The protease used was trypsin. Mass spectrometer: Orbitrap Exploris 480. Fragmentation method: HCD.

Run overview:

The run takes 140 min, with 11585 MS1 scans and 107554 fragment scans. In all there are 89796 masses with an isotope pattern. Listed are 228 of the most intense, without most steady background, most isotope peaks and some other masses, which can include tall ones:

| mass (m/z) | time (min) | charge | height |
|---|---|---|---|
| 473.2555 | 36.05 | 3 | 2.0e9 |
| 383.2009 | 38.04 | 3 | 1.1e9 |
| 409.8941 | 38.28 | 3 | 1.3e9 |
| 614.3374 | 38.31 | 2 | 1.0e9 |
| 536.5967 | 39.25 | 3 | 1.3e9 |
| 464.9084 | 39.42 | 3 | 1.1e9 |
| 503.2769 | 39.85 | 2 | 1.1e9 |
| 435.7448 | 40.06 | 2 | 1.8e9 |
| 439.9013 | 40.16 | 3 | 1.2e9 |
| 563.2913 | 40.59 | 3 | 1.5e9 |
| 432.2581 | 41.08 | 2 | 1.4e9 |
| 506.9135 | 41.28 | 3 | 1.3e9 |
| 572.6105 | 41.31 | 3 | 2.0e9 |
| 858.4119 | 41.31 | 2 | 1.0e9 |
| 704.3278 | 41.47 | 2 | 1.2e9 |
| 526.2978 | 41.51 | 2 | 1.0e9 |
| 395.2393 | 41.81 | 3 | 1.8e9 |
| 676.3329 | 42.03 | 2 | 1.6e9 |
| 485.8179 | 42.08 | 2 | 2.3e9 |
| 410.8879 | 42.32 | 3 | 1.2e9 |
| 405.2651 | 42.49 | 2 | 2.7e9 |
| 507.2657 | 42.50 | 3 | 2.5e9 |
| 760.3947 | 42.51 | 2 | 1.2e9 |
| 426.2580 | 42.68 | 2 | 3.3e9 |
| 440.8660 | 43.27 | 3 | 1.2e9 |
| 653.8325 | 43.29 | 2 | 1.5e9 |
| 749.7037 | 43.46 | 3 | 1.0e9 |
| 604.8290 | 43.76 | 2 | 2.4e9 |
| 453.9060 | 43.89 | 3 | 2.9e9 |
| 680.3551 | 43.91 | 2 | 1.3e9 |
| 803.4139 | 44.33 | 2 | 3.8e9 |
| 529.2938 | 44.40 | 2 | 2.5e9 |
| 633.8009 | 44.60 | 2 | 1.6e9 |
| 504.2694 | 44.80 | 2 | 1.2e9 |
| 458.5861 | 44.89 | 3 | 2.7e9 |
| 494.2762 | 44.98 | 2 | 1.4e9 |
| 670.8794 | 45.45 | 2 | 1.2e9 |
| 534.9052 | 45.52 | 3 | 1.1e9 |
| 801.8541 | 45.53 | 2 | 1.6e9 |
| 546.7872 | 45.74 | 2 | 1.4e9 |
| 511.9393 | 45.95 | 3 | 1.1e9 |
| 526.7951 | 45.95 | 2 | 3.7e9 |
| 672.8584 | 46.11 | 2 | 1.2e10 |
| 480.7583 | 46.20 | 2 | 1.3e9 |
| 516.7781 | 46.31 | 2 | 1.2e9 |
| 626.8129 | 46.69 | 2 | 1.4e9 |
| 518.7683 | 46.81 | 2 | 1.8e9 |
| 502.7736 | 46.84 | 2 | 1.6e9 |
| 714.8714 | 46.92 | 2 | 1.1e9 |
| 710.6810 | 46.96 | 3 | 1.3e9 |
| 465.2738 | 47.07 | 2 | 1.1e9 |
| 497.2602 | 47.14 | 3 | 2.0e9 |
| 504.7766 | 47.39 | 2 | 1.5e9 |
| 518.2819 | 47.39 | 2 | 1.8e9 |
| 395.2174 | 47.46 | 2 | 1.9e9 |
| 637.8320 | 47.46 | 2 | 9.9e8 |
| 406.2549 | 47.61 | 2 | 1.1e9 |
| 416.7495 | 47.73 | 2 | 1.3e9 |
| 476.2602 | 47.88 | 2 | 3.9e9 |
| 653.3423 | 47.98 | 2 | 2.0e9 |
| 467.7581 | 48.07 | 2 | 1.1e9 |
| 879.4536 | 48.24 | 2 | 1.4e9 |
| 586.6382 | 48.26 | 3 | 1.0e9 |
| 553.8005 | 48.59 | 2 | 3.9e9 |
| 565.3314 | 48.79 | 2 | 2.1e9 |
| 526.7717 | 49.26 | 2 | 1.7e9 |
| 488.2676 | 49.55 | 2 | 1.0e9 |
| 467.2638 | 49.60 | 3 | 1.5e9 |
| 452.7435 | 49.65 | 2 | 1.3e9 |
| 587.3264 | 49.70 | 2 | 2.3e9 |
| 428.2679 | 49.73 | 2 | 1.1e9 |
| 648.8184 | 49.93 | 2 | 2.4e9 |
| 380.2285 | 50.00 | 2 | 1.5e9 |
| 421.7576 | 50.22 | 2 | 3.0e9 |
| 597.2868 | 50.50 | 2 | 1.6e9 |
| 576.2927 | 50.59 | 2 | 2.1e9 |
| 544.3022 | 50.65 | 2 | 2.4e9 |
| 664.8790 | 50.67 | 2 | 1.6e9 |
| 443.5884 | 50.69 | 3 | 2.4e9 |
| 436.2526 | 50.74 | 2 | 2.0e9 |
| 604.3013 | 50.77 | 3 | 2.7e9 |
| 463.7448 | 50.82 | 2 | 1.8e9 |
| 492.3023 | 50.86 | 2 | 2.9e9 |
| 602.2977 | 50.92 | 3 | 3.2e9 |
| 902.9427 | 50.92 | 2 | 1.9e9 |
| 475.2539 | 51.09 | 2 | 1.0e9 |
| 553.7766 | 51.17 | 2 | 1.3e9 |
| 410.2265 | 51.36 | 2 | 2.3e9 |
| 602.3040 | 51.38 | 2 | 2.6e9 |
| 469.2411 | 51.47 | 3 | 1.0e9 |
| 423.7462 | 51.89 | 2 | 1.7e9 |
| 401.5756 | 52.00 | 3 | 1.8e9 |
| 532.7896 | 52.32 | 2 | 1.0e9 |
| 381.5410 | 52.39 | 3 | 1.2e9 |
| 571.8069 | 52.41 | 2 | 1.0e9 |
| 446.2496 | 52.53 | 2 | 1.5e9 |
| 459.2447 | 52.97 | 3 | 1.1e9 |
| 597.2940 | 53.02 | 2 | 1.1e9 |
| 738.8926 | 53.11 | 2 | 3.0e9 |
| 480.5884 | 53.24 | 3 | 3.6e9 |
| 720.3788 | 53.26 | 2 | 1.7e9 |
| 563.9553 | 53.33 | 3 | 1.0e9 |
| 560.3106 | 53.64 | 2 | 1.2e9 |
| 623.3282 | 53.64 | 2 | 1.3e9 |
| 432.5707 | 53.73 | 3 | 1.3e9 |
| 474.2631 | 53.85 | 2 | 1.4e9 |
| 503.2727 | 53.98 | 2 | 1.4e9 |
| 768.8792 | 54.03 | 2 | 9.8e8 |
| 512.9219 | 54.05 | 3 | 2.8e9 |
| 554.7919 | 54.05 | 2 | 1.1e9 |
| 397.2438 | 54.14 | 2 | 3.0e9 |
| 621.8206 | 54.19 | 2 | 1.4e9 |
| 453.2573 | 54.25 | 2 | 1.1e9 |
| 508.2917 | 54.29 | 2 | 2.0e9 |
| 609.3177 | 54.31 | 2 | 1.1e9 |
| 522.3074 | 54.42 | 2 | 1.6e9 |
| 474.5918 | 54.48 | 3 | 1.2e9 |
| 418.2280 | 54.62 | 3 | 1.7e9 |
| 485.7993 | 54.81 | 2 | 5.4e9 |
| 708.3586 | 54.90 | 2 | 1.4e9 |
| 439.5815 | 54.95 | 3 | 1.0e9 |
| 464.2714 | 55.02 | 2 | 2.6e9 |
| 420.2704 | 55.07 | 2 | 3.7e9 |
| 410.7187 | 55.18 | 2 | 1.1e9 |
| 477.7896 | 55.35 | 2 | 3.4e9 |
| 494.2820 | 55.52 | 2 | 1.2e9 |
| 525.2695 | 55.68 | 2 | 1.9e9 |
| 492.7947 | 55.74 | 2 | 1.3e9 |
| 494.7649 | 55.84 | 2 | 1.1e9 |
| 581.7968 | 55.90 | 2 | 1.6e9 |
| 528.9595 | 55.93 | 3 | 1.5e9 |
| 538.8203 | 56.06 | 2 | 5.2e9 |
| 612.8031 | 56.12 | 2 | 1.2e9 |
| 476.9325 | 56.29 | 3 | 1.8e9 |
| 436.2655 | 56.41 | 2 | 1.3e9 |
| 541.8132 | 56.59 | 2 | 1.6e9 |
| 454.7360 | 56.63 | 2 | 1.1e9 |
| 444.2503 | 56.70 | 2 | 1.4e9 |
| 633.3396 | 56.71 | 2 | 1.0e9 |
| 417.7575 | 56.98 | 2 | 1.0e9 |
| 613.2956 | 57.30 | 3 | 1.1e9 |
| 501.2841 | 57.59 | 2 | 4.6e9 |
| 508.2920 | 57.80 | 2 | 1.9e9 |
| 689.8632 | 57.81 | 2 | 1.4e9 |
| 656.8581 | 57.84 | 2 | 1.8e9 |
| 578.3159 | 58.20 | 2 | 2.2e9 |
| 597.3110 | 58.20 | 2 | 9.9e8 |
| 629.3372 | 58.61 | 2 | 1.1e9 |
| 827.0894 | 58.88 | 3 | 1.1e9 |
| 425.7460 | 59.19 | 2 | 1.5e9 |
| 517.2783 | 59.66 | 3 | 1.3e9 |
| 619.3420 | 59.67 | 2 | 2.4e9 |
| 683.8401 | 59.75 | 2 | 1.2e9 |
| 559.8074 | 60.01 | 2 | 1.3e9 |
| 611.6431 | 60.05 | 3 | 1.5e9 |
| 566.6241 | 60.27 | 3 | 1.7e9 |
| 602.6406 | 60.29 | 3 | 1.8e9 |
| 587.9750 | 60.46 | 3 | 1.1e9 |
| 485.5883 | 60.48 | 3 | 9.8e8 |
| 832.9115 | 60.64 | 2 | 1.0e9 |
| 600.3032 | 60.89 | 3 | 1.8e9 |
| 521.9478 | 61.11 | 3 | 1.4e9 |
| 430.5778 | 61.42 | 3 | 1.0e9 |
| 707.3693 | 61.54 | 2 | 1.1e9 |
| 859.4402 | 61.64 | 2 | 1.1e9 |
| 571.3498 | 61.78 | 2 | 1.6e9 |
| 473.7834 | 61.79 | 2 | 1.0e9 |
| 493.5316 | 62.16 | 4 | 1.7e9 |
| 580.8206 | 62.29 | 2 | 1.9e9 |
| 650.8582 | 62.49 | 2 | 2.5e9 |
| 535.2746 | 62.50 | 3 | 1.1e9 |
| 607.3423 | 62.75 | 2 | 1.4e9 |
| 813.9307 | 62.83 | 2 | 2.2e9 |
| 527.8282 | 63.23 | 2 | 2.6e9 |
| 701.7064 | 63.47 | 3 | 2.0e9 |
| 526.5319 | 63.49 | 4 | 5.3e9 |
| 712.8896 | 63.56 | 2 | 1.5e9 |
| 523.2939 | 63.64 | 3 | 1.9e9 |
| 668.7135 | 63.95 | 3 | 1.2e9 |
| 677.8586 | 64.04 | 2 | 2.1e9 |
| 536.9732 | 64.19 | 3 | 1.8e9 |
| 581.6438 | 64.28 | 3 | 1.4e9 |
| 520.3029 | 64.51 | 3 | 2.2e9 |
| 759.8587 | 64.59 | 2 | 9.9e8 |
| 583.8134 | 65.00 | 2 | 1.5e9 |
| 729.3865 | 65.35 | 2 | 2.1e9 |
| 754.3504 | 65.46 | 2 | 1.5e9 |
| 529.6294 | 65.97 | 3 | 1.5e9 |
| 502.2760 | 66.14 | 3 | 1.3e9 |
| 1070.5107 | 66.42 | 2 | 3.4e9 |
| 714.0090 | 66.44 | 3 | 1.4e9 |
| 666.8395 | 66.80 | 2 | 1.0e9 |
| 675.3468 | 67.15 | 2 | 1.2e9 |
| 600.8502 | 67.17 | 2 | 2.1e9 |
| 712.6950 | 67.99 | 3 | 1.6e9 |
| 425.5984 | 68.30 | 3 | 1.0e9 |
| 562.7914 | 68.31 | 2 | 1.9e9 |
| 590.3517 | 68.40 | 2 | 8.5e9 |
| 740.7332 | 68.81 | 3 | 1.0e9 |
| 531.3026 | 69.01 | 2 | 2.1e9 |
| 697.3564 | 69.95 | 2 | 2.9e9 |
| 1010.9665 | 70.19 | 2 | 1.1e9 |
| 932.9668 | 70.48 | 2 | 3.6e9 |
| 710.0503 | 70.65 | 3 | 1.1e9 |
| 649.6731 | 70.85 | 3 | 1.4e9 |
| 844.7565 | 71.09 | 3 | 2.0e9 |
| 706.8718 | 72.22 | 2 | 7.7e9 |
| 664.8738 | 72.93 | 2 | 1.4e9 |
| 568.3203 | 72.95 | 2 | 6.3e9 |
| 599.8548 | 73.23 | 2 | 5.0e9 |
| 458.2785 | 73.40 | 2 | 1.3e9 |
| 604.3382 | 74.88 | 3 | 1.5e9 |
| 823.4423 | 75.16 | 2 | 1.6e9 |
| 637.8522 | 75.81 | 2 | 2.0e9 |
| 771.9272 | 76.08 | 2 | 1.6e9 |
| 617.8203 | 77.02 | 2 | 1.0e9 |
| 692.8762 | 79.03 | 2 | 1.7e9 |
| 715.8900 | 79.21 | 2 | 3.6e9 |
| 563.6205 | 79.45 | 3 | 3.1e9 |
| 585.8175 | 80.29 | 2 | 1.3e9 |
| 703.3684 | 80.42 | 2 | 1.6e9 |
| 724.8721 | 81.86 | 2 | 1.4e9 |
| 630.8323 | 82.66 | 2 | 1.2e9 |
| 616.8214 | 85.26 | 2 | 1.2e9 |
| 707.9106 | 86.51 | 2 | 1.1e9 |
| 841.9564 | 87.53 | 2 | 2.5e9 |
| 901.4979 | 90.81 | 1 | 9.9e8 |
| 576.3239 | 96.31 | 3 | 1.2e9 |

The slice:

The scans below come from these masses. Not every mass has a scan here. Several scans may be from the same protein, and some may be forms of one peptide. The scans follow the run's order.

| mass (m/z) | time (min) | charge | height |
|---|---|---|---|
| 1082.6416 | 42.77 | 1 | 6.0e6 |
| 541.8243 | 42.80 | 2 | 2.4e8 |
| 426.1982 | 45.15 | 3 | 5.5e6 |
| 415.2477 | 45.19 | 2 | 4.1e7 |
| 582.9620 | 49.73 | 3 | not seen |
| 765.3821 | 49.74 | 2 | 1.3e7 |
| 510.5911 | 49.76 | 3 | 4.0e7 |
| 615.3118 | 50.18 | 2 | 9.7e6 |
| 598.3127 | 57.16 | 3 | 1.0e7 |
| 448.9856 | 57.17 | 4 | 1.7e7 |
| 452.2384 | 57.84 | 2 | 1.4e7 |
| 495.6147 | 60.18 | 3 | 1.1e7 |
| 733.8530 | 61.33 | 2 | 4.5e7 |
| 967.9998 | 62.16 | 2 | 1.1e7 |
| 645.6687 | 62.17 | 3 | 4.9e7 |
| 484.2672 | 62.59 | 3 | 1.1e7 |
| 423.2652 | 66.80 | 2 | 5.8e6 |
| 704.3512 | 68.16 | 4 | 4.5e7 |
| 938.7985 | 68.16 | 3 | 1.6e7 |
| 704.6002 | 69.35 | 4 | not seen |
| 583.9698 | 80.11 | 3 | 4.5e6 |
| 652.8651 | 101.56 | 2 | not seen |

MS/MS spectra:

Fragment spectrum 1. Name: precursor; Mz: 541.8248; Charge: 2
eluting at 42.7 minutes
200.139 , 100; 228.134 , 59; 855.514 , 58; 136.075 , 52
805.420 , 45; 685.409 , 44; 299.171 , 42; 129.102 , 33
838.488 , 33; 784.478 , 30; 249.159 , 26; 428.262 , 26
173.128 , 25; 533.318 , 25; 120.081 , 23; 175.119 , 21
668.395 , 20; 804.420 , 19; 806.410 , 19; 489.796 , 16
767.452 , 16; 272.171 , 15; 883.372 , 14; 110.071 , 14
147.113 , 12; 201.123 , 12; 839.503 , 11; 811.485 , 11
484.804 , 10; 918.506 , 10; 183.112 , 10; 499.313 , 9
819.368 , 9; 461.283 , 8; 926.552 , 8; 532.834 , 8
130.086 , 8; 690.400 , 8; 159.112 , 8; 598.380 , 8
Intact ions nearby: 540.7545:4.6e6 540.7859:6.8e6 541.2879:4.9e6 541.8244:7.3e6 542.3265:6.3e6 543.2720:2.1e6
Best candidate: NIAVSVARPR (confidence 0.99)
Source protein: RNA-binding protein (DWW10_23810, A0A412XRD2, Bacteroides intestinalis)
Labelled peaks: 175.12 y(1) | 272.17 y(2) | 499.31 y(4) | 598.38 y(5) | 685.41 y(6) | 784.48 y(7) | 855.51 y(8) | 428.26 y(8)++ | 484.80 y(9)++ | 228.13 b(2) | 299.17 b(3) | 811.49 b(8) | 767.45 y(7)-NH3 | 838.49 y(8)-NH3 | 200.14 a(2)

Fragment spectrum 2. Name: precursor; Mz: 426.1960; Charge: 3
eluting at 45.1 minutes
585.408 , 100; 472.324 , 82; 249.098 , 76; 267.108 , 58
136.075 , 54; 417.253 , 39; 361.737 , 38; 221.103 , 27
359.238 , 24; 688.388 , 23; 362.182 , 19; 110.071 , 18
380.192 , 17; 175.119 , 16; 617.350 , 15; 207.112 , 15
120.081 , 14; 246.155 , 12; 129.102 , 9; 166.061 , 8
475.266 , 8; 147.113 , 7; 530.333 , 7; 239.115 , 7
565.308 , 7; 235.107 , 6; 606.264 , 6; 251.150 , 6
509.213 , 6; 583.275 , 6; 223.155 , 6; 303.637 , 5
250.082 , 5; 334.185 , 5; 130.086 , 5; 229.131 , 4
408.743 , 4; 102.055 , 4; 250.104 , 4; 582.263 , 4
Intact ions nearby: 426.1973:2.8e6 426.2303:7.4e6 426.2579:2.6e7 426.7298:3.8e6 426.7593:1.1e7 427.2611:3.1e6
Best candidate: DIHSFAPSC[Carbamidomethyl]SR (confidence 0.90)
Source protein: tRNA (N(6)-L-threonylcarbamoyladenosine(37)-C(2))-methylthiotransferase MtaB (DWZ95_21560, A0A415MX73, Bacteroides intestinalis)
Labelled peaks: 175.12 y(1) | 509.21 y(4) | 606.26 y(5) | 303.64 y(5)++ | 582.26 b(5)-H2O | 110.07 imm. H | 120.08 imm. F
Probably co-isolated: EHILLAR, 2+, precursor 426.26. Ions: 246.16 y(2) | 267.11 b(2) | 359.24 y(3) | 380.19 b(3) | 472.32 y(4) | 585.41 y(5)

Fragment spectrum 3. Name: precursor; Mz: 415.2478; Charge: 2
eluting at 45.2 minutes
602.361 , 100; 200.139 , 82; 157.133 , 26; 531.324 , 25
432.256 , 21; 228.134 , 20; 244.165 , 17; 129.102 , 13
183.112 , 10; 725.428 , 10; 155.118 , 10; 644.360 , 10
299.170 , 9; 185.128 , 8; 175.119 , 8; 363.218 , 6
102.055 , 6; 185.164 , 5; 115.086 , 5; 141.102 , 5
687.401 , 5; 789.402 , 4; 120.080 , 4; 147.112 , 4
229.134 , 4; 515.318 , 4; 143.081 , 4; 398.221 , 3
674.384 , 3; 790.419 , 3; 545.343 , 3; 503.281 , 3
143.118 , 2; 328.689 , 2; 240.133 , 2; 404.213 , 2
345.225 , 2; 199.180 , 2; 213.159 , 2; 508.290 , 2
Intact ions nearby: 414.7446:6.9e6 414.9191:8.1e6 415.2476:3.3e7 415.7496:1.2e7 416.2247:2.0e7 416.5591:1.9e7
Against scan 1, the neutral mass is about 253.15 Da lighter. Shared peaks include that scan's b(2), b(3) and y(1). Shifted by that mass: that scan's y(5) to 345.23 (y(3) here), y(6) to 432.26 (y(4) here), y(7) to 531.32 (y(5) here), y(8) to 602.36 (y(6) here).
Best candidate: NIAVSVAR (confidence 0.80); NIGLSGLR (confidence 0.15)
Source protein: RNA-binding protein (DWW10_23810, A0A412XRD2, Bacteroides intestinalis), if the peptide is right
Labelled peaks, assuming the first: 175.12 y(1) | 345.23 y(3) | 432.26 y(4) | 531.32 y(5) | 602.36 y(6) | 228.13 b(2) | 299.17 b(3) | 200.14 a(2) | 157.13 int IA-CO | 185.13 int IA

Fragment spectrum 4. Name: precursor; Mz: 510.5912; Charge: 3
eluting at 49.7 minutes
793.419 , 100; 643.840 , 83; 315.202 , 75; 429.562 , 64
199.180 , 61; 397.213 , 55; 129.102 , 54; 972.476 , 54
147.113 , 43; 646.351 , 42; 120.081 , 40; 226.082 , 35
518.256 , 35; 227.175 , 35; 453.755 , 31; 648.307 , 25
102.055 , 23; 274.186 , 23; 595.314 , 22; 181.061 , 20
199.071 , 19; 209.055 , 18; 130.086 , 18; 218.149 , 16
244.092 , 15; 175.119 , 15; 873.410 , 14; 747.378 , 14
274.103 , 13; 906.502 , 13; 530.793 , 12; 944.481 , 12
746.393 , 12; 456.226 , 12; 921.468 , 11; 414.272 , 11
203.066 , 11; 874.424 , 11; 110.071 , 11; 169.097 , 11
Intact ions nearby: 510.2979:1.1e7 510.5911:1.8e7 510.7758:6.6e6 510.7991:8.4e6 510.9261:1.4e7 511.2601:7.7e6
Best candidate: ENPEDREFVVPAK (confidence 0.99)
Source protein: Dipeptidyl-peptidase (EAJ06_15495, A0A4V1YV67, Bacteroides intestinalis)
Labelled peaks: 147.11 y(1) | 218.15 y(2) | 315.20 y(3) | 414.27 y(4) | 530.79 y(9)++ | 595.31 y(10)++ | 397.21 y(10)+++ | 643.84 y(11)++ | 429.56 y(11)+++ | 244.09 b(2) | 129.10 y(1)-H2O | 130.09 y(1)-NH3 | 226.08 b(2)-H2O | 102.06 a(1) | 120.08 imm. F
Probably co-isolated: LLFKDEVR, 2+, precursor 510.30. Ions: 175.12 y(1) | 227.18 b(2) | 274.19 y(2) | 518.26 y(4) | 646.35 y(5) | 793.42 y(6) | 906.50 y(7)

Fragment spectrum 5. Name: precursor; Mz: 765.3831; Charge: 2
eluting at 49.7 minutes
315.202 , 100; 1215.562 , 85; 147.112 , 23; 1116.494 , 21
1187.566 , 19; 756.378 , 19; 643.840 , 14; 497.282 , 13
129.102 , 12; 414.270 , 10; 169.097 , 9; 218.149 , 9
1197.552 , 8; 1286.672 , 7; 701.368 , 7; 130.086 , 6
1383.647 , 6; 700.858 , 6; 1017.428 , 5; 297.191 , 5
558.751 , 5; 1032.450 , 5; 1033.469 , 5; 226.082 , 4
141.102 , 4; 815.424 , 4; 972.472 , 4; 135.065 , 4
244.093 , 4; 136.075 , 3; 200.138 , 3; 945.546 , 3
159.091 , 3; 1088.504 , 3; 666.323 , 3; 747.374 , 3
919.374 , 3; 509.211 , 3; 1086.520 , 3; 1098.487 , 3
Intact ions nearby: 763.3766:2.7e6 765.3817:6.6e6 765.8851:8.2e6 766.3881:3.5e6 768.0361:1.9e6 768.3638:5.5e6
The same neutral mass as scan 4, in a different charge state and at about the same time. The peaks in common include scan 4's b(2), y(1), y(2), y(3), y(4) and y(11)++.
Best candidate: ENPEDREFVVPAK (confidence 0.99)
Source protein: Dipeptidyl-peptidase (EAJ06_15495, A0A4V1YV67, Bacteroides intestinalis)
Labelled peaks: 147.11 y(1) | 218.15 y(2) | 315.20 y(3) | 414.27 y(4) | 945.55 y(8) | 1286.67 y(11) | 643.84 y(11)++ | 700.86 y(12)++ | 244.09 b(2) | 1017.43 b(8) | 509.21 b(8)++ | 1116.49 b(9) | 558.75 b(9)++ | 1215.56 b(10) | 1383.65 b(12) | 129.10 y(1)-H2O | 130.09 y(1)-NH3 | 200.14 y(2)-H2O | 297.19 y(3)-H2O | 226.08 b(2)-H2O | 1098.49 b(9)-H2O | 1197.55 b(10)-H2O | 1088.50 a(9) | 1187.57 a(10) | 756.38 precursor-H2O++ | 141.10 int PA-CO | 169.10 int PA

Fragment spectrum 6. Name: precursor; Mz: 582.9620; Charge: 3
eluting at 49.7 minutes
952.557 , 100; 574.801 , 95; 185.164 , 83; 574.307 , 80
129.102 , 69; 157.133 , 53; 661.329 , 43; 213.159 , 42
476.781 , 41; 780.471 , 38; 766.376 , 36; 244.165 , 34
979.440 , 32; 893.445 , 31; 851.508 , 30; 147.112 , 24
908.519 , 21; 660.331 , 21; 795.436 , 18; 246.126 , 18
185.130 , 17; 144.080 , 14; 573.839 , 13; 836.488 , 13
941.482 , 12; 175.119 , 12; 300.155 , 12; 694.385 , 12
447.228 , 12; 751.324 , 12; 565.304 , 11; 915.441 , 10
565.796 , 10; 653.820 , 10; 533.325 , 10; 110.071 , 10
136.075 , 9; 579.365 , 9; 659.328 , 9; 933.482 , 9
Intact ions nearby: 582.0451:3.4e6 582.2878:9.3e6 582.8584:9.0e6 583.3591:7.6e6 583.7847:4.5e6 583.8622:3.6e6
Best candidate: SKPGAPMHGFTANYIR (confidence 0.90)
Source protein: tRNA (N(6)-L-threonylcarbamoyladenosine(37)-C(2))-methylthiotransferase MtaB (DWZ95_21560, A0A415MX73, Bacteroides intestinalis)
Labelled peaks: 175.12 y(1) | 565.30 y(4) | 941.48 y(8) | 653.82 y(11)++ | 766.38 y(14)++ | 110.07 imm. H | 136.08 imm. Y

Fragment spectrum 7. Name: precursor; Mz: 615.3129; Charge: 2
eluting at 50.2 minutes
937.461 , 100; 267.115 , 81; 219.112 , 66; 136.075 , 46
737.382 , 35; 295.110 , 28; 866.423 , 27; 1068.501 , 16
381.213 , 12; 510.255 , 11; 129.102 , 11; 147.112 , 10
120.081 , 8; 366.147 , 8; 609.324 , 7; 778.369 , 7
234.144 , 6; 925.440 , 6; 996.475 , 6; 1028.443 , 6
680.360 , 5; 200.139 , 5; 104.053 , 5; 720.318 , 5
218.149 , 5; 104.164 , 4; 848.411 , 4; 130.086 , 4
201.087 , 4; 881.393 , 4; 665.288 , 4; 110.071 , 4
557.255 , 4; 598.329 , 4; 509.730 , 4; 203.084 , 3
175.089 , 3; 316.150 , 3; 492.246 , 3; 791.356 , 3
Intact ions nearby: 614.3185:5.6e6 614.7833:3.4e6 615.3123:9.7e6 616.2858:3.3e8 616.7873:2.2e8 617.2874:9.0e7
Best candidate: RYDTELFASK (confidence 0.99)
Source protein: tRNA (N(6)-L-threonylcarbamoyladenosine(37)-C(2))-methylthiotransferase MtaB (DWZ95_21560, A0A415MX73, Bacteroides intestinalis)
Labelled peaks: 147.11 y(1) | 234.14 y(2) | 665.29 b(5) | 778.37 b(6) | 925.44 b(7) | 996.48 b(8) | 129.10 y(1)-H2O | 130.09 y(1)-NH3 | 120.08 imm. F | 136.08 imm. Y
Probably co-isolated: YMAEGAVEYAK, 2+, precursor 616.29. Ions: 218.15 y(2) | 295.11 b(2) | 366.15 b(3) | 381.21 y(3) | 510.26 y(4) | 609.32 y(5) | 680.36 y(6) | 737.38 y(7) | 866.42 y(8) | 937.46 y(9) | 1068.50 y(10)

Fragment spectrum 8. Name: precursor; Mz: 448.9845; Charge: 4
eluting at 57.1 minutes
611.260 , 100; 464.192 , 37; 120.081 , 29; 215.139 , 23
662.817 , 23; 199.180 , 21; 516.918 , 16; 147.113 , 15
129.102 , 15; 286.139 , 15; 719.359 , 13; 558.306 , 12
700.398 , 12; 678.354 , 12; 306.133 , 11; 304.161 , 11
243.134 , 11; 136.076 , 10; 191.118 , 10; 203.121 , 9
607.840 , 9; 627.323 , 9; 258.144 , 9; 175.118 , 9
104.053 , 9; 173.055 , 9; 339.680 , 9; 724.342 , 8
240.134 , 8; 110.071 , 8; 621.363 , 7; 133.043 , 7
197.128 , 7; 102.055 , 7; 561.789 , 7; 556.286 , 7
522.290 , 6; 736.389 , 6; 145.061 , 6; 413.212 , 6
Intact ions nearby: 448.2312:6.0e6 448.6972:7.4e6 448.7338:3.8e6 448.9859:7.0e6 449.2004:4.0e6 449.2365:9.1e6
Best candidate: LLELSDEKTHAFYAR (confidence 0.90)
Source protein: tRNA (N(6)-L-threonylcarbamoyladenosine(37)-C(2))-methylthiotransferase MtaB (DWZ95_21560, A0A415MX73, Bacteroides intestinalis)
Labelled peaks: 175.12 y(1) | 556.29 y(4) | 627.32 y(5) | 561.79 y(9)++ | 662.82 y(11)++ | 719.36 y(12)++ | 199.18 a(2) | 102.06 imm. E | 110.07 imm. H | 120.08 imm. F | 136.08 imm. Y
Probably co-isolated: DGLFC[Carbamidomethyl]ER, 2+, precursor 448.70. Ions: 173.06 b(2) | 286.14 b(3) | 304.16 y(2) | 464.19 y(3) | 611.26 y(4) | 724.34 y(5)

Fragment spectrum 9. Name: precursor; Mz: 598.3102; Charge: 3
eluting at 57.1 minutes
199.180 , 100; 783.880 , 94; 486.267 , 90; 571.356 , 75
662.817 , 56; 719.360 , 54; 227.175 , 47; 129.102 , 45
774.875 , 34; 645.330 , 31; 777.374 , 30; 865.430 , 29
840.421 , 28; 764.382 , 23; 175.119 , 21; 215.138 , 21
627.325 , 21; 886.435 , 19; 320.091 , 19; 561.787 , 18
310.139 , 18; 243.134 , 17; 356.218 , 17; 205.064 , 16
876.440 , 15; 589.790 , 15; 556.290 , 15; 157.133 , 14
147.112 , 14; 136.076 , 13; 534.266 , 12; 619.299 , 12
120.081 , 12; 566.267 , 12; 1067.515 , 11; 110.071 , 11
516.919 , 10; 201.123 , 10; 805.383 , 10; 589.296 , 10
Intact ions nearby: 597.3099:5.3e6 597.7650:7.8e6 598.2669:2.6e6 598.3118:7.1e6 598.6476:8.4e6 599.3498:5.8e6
The same neutral mass as scan 8, at another charge and at about the same time. Recurring here: that scan's y(1), y(4), y(5), y(9)++, y(11)++ and y(12)++.
Best candidate: LLELSDEKTHAFYAR (confidence 0.99)
Source protein: tRNA (N(6)-L-threonylcarbamoyladenosine(37)-C(2))-methylthiotransferase MtaB (DWZ95_21560, A0A415MX73, Bacteroides intestinalis)
Labelled peaks: 175.12 y(1) | 556.29 y(4) | 627.33 y(5) | 764.38 y(6) | 865.43 y(7) | 561.79 y(9)++ | 619.30 y(10)++ | 662.82 y(11)++ | 719.36 y(12)++ | 783.88 y(13)++ | 840.42 y(14)++ | 227.18 b(2) | 356.22 b(3) | 774.88 y(13)-H2O++ | 199.18 a(2) | 201.12 int LS | 215.14 int LE-CO | 243.13 int LE | 110.07 imm. H | 120.08 imm. F | 136.08 imm. Y

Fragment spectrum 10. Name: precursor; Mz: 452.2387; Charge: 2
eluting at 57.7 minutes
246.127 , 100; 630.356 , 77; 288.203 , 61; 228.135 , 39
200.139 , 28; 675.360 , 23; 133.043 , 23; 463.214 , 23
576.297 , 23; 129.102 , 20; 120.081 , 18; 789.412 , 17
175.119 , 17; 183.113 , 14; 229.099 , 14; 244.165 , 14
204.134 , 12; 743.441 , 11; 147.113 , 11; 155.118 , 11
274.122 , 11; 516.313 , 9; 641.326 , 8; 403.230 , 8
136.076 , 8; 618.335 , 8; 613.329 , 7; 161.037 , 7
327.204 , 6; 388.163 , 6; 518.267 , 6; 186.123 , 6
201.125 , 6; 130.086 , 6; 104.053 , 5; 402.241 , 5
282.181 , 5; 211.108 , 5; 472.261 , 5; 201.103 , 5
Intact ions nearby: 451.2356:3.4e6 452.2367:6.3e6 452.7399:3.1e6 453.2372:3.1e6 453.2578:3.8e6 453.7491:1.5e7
Best candidate: C[Carbamidomethyl]INLDIR (confidence 0.99)
Source protein: Dipeptidyl-peptidase (EAJ06_15495, A0A4V1YV67, Bacteroides intestinalis)
Labelled peaks: 175.12 y(1) | 288.20 y(2) | 403.23 y(3) | 516.31 y(4) | 630.36 y(5) | 743.44 y(6) | 274.12 b(2) | 388.16 b(3) | 613.33 y(5)-NH3 | 133.04 a(1) | 246.13 a(2) | 200.14 int IN-CO | 228.14 int IN

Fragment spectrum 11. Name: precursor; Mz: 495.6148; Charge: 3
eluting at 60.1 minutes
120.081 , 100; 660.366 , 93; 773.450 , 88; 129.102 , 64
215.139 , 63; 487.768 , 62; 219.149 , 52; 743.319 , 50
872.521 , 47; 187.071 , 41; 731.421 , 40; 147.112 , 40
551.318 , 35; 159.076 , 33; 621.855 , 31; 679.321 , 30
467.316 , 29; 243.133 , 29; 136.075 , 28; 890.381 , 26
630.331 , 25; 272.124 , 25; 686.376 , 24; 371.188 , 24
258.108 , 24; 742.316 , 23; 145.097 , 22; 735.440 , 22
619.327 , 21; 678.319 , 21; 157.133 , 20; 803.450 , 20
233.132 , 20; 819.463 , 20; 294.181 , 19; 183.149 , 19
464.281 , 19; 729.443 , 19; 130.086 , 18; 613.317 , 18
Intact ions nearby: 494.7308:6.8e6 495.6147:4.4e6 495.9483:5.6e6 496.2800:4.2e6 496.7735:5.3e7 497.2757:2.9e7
Best candidate: IEGVDVVLGAEQKK (confidence 0.90)
Source protein: tRNA (N(6)-L-threonylcarbamoyladenosine(37)-C(2))-methylthiotransferase MtaB (DWZ95_21560, A0A415MX73, Bacteroides intestinalis)
Labelled peaks: 147.11 y(1) | 660.37 y(6) | 773.45 y(7) | 872.52 y(8) | 621.86 y(12)++ | 686.38 y(13)++ | 243.13 b(2) | 613.32 b(6) | 129.10 y(1)-H2O | 130.09 y(1)-NH3 | 215.14 a(2) | 258.11 int GAE | 272.12 int GVD

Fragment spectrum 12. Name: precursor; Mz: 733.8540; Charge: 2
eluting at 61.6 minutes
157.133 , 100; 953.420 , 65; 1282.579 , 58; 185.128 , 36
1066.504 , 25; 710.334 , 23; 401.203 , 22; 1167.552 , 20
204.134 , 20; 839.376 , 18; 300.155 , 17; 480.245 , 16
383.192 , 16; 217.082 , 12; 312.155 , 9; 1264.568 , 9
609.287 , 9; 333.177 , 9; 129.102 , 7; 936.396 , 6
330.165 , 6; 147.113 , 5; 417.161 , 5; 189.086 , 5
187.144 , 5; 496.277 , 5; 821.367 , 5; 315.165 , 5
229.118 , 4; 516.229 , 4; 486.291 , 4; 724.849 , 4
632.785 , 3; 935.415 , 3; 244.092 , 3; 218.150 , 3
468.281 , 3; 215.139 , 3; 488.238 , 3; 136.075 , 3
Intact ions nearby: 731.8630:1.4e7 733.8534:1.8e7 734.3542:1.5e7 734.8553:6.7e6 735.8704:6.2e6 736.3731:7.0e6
Best candidate: AIDTLNETEFEGK (confidence 0.99)
Source protein: RNA-binding protein (DWW10_23810, A0A412XRD2, Bacteroides intestinalis)
Labelled peaks: 147.11 y(1) | 204.13 y(2) | 333.18 y(3) | 480.25 y(4) | 609.29 y(5) | 710.33 y(6) | 839.38 y(7) | 953.42 y(8) | 1066.50 y(9) | 1167.55 y(10) | 1282.58 y(11) | 185.13 b(2) | 300.16 b(3) | 401.20 b(4) | 129.10 y(1)-H2O | 315.17 y(3)-H2O | 821.37 y(7)-H2O | 935.42 y(8)-H2O | 936.40 y(8)-NH3 | 1264.57 y(11)-H2O | 632.79 y(11)-H2O++ | 383.19 b(4)-H2O | 496.28 b(5)-H2O | 157.13 a(2) | 724.85 precursor-H2O++ | 187.14 int TL-CO | 189.09 int DT-CO | 215.14 int TL | 217.08 int DT | 229.12 int ID | 244.09 int NE | 312.16 int IDT-H2O | 330.17 int IDT

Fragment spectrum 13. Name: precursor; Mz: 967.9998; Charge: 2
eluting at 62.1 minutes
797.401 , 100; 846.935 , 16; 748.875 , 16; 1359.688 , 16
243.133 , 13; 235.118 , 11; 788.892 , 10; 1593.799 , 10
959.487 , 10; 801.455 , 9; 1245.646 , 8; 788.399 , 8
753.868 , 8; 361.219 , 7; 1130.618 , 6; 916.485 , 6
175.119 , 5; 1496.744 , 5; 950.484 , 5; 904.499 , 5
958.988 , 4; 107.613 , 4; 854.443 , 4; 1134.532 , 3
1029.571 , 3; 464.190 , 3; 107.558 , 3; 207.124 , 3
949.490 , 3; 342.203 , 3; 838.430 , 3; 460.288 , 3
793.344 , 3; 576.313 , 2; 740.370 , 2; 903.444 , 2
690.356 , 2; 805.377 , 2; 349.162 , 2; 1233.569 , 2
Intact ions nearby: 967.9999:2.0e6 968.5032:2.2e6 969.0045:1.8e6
Best candidate: IEVPHNDTLDNQVVSVR (confidence 0.99)
Source protein: tRNA (N(6)-L-threonylcarbamoyladenosine(37)-C(2))-methylthiotransferase MtaB (DWZ95_21560, A0A415MX73, Bacteroides intestinalis)
Labelled peaks: 175.12 y(1) | 361.22 y(3) | 460.29 y(4) | 801.46 y(7) | 916.49 y(8) | 1029.57 y(9) | 1130.62 y(10) | 1245.65 y(11) | 1359.69 y(12) | 1496.74 y(13) | 748.88 y(13)++ | 1593.80 y(14) | 797.40 y(14)++ | 846.94 y(15)++ | 243.13 b(2) | 342.20 b(3) | 576.31 b(5) | 690.36 b(6) | 805.38 b(7) | 1134.53 b(10) | 788.40 y(14)-H2O++ | 788.89 y(14)-NH3++ | 838.43 y(15)-NH3++ | 958.99 precursor-H2O++ | 959.49 precursor-NH3++ | 207.12 int PH-CO | 235.12 int PH | 349.16 int PHN | 464.19 int PHND

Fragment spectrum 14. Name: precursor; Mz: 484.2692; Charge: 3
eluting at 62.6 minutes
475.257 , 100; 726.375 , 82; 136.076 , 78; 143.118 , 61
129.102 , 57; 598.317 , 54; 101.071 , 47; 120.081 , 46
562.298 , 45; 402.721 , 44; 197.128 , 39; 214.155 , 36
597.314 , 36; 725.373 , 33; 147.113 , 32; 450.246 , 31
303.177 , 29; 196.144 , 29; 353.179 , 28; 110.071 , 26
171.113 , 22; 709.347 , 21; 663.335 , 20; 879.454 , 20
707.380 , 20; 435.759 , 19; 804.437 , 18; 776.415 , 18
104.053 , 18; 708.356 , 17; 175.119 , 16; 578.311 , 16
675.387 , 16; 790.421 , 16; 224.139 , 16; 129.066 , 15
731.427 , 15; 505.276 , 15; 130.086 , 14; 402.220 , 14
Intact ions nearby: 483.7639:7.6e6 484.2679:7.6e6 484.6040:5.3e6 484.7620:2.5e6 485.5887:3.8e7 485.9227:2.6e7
Best candidate: LYKEEILGPFNK (confidence 0.90)
Source protein: DUF4302 domain-containing protein (DWX27_11285, A0AAQ0RSR1, Bacteroides intestinalis)
Labelled peaks: 147.11 y(1) | 505.28 y(4) | 562.30 y(5) | 675.39 y(6) | 663.34 b(5) | 776.42 b(6) | 129.10 y(1)-H2O | 130.09 y(1)-NH3 | 120.08 imm. F | 136.08 imm. Y
Probably co-isolated: QIQFFGAR, 2+, precursor 483.76. Ions: 175.12 y(1) | 303.18 y(3) | 450.25 y(4) | 597.31 y(5) | 725.37 y(6)

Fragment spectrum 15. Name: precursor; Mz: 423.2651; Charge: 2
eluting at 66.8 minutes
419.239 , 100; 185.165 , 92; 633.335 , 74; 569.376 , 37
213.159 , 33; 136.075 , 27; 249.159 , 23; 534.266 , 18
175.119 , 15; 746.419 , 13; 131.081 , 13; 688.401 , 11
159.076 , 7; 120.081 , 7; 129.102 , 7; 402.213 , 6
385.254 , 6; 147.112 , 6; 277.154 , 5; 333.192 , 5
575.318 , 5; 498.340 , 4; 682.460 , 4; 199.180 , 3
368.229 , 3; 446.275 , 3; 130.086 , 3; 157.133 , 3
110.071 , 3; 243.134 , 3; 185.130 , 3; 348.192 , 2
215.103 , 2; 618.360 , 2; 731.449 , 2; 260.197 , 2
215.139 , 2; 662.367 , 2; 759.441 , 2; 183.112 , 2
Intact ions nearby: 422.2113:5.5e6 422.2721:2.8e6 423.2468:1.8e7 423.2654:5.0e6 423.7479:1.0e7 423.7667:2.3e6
Best candidate: YIAIPLR (confidence 0.99)
Source protein: Radical SAM protein (DWX27_05130, A0AAQ0LQZ3, Bacteroides intestinalis)
Labelled peaks: 175.12 y(1) | 385.25 y(3) | 498.34 y(4) | 569.38 y(5) | 682.46 y(6) | 277.15 b(2) | 348.19 b(3) | 368.23 y(3)-NH3 | 249.16 a(2) | 136.08 imm. Y
Probably co-isolated: VIVDPFR, 2+, precursor 423.25. Ions: 213.16 b(2) | 419.24 y(3) | 534.27 y(4) | 633.34 y(5) | 746.42 y(6)

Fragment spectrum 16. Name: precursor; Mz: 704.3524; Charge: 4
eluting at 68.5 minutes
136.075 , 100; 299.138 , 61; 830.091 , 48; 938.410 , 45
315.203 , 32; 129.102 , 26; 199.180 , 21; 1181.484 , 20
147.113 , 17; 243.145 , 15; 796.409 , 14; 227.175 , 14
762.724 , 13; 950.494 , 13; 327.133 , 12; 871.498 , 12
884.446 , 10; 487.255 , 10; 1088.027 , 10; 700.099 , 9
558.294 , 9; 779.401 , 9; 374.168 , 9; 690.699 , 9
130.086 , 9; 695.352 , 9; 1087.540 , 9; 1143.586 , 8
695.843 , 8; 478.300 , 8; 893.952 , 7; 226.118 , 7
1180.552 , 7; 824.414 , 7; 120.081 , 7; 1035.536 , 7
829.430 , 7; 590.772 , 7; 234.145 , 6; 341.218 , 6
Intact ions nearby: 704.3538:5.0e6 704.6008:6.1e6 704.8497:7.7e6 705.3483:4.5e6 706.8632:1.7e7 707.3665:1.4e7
Best candidate: YYTTTDGILEKENPEDREFVVPAK (confidence 0.90)
Source protein: Dipeptidyl-peptidase (EAJ06_15495, A0A4V1YV67, Bacteroides intestinalis)
Labelled peaks: 147.11 y(1) | 315.20 y(3) | 829.43 y(14)++ | 893.95 y(15)++ | 950.49 y(16)++ | 1035.54 y(18)++ | 690.70 y(18)+++ | 1143.59 y(20)++ | 762.72 y(20)+++ | 796.41 y(21)+++ | 830.09 y(22)+++ | 884.45 y(23)+++ | 327.13 b(2) | 129.10 y(1)-H2O | 130.09 y(1)-NH3 | 299.14 a(2) | 700.10 precursor-NH3++++ | 199.18 int IL-CO | 227.18 int IL | 120.08 imm. F | 136.08 imm. Y

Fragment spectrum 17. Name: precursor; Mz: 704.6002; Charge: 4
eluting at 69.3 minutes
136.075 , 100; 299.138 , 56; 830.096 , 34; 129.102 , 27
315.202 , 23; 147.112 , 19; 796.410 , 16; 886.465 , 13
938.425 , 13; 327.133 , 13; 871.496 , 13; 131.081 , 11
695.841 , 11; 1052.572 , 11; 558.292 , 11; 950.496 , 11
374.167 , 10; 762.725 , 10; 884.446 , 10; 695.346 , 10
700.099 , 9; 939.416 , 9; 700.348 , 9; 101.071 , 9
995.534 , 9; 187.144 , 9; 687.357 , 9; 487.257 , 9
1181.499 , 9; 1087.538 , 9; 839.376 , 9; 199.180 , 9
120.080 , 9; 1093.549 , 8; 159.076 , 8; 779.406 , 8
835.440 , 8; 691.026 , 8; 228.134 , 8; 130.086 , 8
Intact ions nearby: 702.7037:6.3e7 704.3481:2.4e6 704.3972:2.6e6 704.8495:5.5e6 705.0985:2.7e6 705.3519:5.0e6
Best candidate: no peptide assigned

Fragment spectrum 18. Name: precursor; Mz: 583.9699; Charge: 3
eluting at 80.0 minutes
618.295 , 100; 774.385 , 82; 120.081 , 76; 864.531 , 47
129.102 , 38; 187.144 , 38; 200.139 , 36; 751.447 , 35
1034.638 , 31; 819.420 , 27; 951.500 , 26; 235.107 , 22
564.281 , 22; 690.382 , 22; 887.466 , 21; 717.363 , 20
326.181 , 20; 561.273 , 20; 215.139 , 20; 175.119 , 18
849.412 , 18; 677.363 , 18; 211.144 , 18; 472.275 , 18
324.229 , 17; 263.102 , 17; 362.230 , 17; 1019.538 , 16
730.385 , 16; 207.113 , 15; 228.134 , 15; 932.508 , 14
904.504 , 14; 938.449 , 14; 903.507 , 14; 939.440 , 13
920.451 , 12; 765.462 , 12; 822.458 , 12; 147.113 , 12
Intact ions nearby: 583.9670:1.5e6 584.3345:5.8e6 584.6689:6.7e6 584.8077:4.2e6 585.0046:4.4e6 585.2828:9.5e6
Best candidate: VEQIGGSFISSVDNGLK (confidence 0.60)
Source protein: Fimbrillin family protein (GA424_10325, A0A6A2RY99, Bacteroides xylanisolvens), if the peptide is right
Labelled peaks: 147.11 y(1) | 819.42 y(8) | 932.51 y(9) | 129.10 y(1)-H2O | 120.08 imm. F
Probably co-isolated: IKVEEMVAGDIGC[Carbamidomethyl]TVK, 3+, precursor 583.64. Ions: 564.28 y(5) | 677.36 y(6) | 730.39 b(6) | 849.41 y(8) | 920.45 y(9)

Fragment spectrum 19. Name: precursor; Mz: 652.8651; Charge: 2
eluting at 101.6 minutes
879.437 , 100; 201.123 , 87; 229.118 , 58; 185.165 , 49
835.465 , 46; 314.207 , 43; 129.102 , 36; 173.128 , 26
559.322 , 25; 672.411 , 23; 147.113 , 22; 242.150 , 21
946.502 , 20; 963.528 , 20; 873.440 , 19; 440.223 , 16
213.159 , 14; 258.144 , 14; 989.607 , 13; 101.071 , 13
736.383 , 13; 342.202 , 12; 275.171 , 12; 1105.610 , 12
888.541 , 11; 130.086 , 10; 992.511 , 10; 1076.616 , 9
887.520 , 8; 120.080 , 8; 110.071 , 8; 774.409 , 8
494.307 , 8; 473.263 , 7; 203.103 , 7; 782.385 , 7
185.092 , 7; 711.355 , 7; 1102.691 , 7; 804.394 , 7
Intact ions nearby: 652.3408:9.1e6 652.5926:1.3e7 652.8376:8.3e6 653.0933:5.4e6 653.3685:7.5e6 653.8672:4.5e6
Best candidate: DLLQYLGNLQK (confidence 0.99)
Source protein: tRNA (N(6)-L-threonylcarbamoyladenosine(37)-C(2))-methylthiotransferase MtaB (DWZ95_21560, A0A415MX73, Bacteroides intestinalis)
Labelled peaks: 147.11 y(1) | 275.17 y(2) | 559.32 y(5) | 672.41 y(6) | 835.47 y(7) | 963.53 y(8) | 1076.62 y(9) | 229.12 b(2) | 342.20 b(3) | 129.10 y(1)-H2O | 130.09 y(1)-NH3 | 258.14 y(2)-NH3 | 946.50 y(8)-NH3 | 201.12 a(2) | 314.21 a(3) | 242.15 int LQ | 101.07 imm. Q

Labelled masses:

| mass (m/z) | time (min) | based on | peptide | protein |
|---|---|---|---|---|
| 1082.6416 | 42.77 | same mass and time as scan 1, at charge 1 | NIAVSVARPR | RNA-binding protein (A0A412XRD2) |
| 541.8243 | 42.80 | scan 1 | NIAVSVARPR | RNA-binding protein (A0A412XRD2) |
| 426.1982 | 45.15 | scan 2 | DIHSFAPSC[Carbamidomethyl]SR | tRNA (N(6)-L-threonylcarbamoyladenosine(37)-C(2))-methylthiotransferase MtaB (A0A415MX73) |
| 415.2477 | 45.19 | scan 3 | NIAVSVAR (uncertain) | RNA-binding protein (A0A412XRD2), if the peptide is right |
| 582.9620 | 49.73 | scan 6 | SKPGAPMHGFTANYIR | tRNA (N(6)-L-threonylcarbamoyladenosine(37)-C(2))-methylthiotransferase MtaB (A0A415MX73) |
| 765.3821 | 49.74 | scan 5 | ENPEDREFVVPAK | Dipeptidyl-peptidase (A0A4V1YV67) |
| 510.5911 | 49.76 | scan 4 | ENPEDREFVVPAK | Dipeptidyl-peptidase (A0A4V1YV67) |
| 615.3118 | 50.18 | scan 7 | RYDTELFASK | tRNA (N(6)-L-threonylcarbamoyladenosine(37)-C(2))-methylthiotransferase MtaB (A0A415MX73) |
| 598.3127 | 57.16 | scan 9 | LLELSDEKTHAFYAR | tRNA (N(6)-L-threonylcarbamoyladenosine(37)-C(2))-methylthiotransferase MtaB (A0A415MX73) |
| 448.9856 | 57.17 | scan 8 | LLELSDEKTHAFYAR | tRNA (N(6)-L-threonylcarbamoyladenosine(37)-C(2))-methylthiotransferase MtaB (A0A415MX73) |
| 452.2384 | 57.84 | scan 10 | C[Carbamidomethyl]INLDIR | Dipeptidyl-peptidase (A0A4V1YV67) |
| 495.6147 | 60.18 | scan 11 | IEGVDVVLGAEQKK | tRNA (N(6)-L-threonylcarbamoyladenosine(37)-C(2))-methylthiotransferase MtaB (A0A415MX73) |
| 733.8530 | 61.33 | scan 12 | AIDTLNETEFEGK | RNA-binding protein (A0A412XRD2) |
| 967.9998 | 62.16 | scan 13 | IEVPHNDTLDNQVVSVR | tRNA (N(6)-L-threonylcarbamoyladenosine(37)-C(2))-methylthiotransferase MtaB (A0A415MX73) |
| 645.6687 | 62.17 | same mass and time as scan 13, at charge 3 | IEVPHNDTLDNQVVSVR | tRNA (N(6)-L-threonylcarbamoyladenosine(37)-C(2))-methylthiotransferase MtaB (A0A415MX73) |
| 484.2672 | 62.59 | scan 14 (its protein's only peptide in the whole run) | LYKEEILGPFNK | DUF4302 domain-containing protein (A0AAQ0RSR1) (rests on one peptide) |
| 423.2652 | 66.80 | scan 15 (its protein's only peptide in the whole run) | YIAIPLR | Radical SAM protein (A0AAQ0LQZ3) (rests on one peptide) |
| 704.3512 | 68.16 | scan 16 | YYTTTDGILEKENPEDREFVVPAK | Dipeptidyl-peptidase (A0A4V1YV67) |
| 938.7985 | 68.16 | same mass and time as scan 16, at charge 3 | YYTTTDGILEKENPEDREFVVPAK | Dipeptidyl-peptidase (A0A4V1YV67) |
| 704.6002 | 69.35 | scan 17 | not assigned | - |
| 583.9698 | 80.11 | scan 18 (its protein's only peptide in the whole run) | VEQIGGSFISSVDNGLK (uncertain) | Fimbrillin family protein (A0A6A2RY99), if the peptide is right (rests on one peptide) |
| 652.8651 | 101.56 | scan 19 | DLLQYLGNLQK | tRNA (N(6)-L-threonylcarbamoyladenosine(37)-C(2))-methylthiotransferase MtaB (A0A415MX73) |

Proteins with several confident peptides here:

- Scans 1 and 12: 2 peptides of RNA-binding protein (DWW10_23810, A0A412XRD2, Bacteroides intestinalis). These scans cover residues 58-80 of its 128 residues. Scan 3 may belong here too.
- Scans 2, 6, 7, 8, 9, 11, 13 and 19: 7 peptides of tRNA (N(6)-L-threonylcarbamoyladenosine(37)-C(2))-methylthiotransferase MtaB (DWZ95_21560, A0A415MX73, Bacteroides intestinalis). These scans cover residues 98-122, 135-145, 278-287, 363-377 and 390-422 of its 439 residues.
- Scans 4, 5, 10 and 16: 3 peptides of Dipeptidyl-peptidase (EAJ06_15495, A0A4V1YV67, Bacteroides intestinalis). These scans cover residues 572-595 and 666-672 of its 695 residues.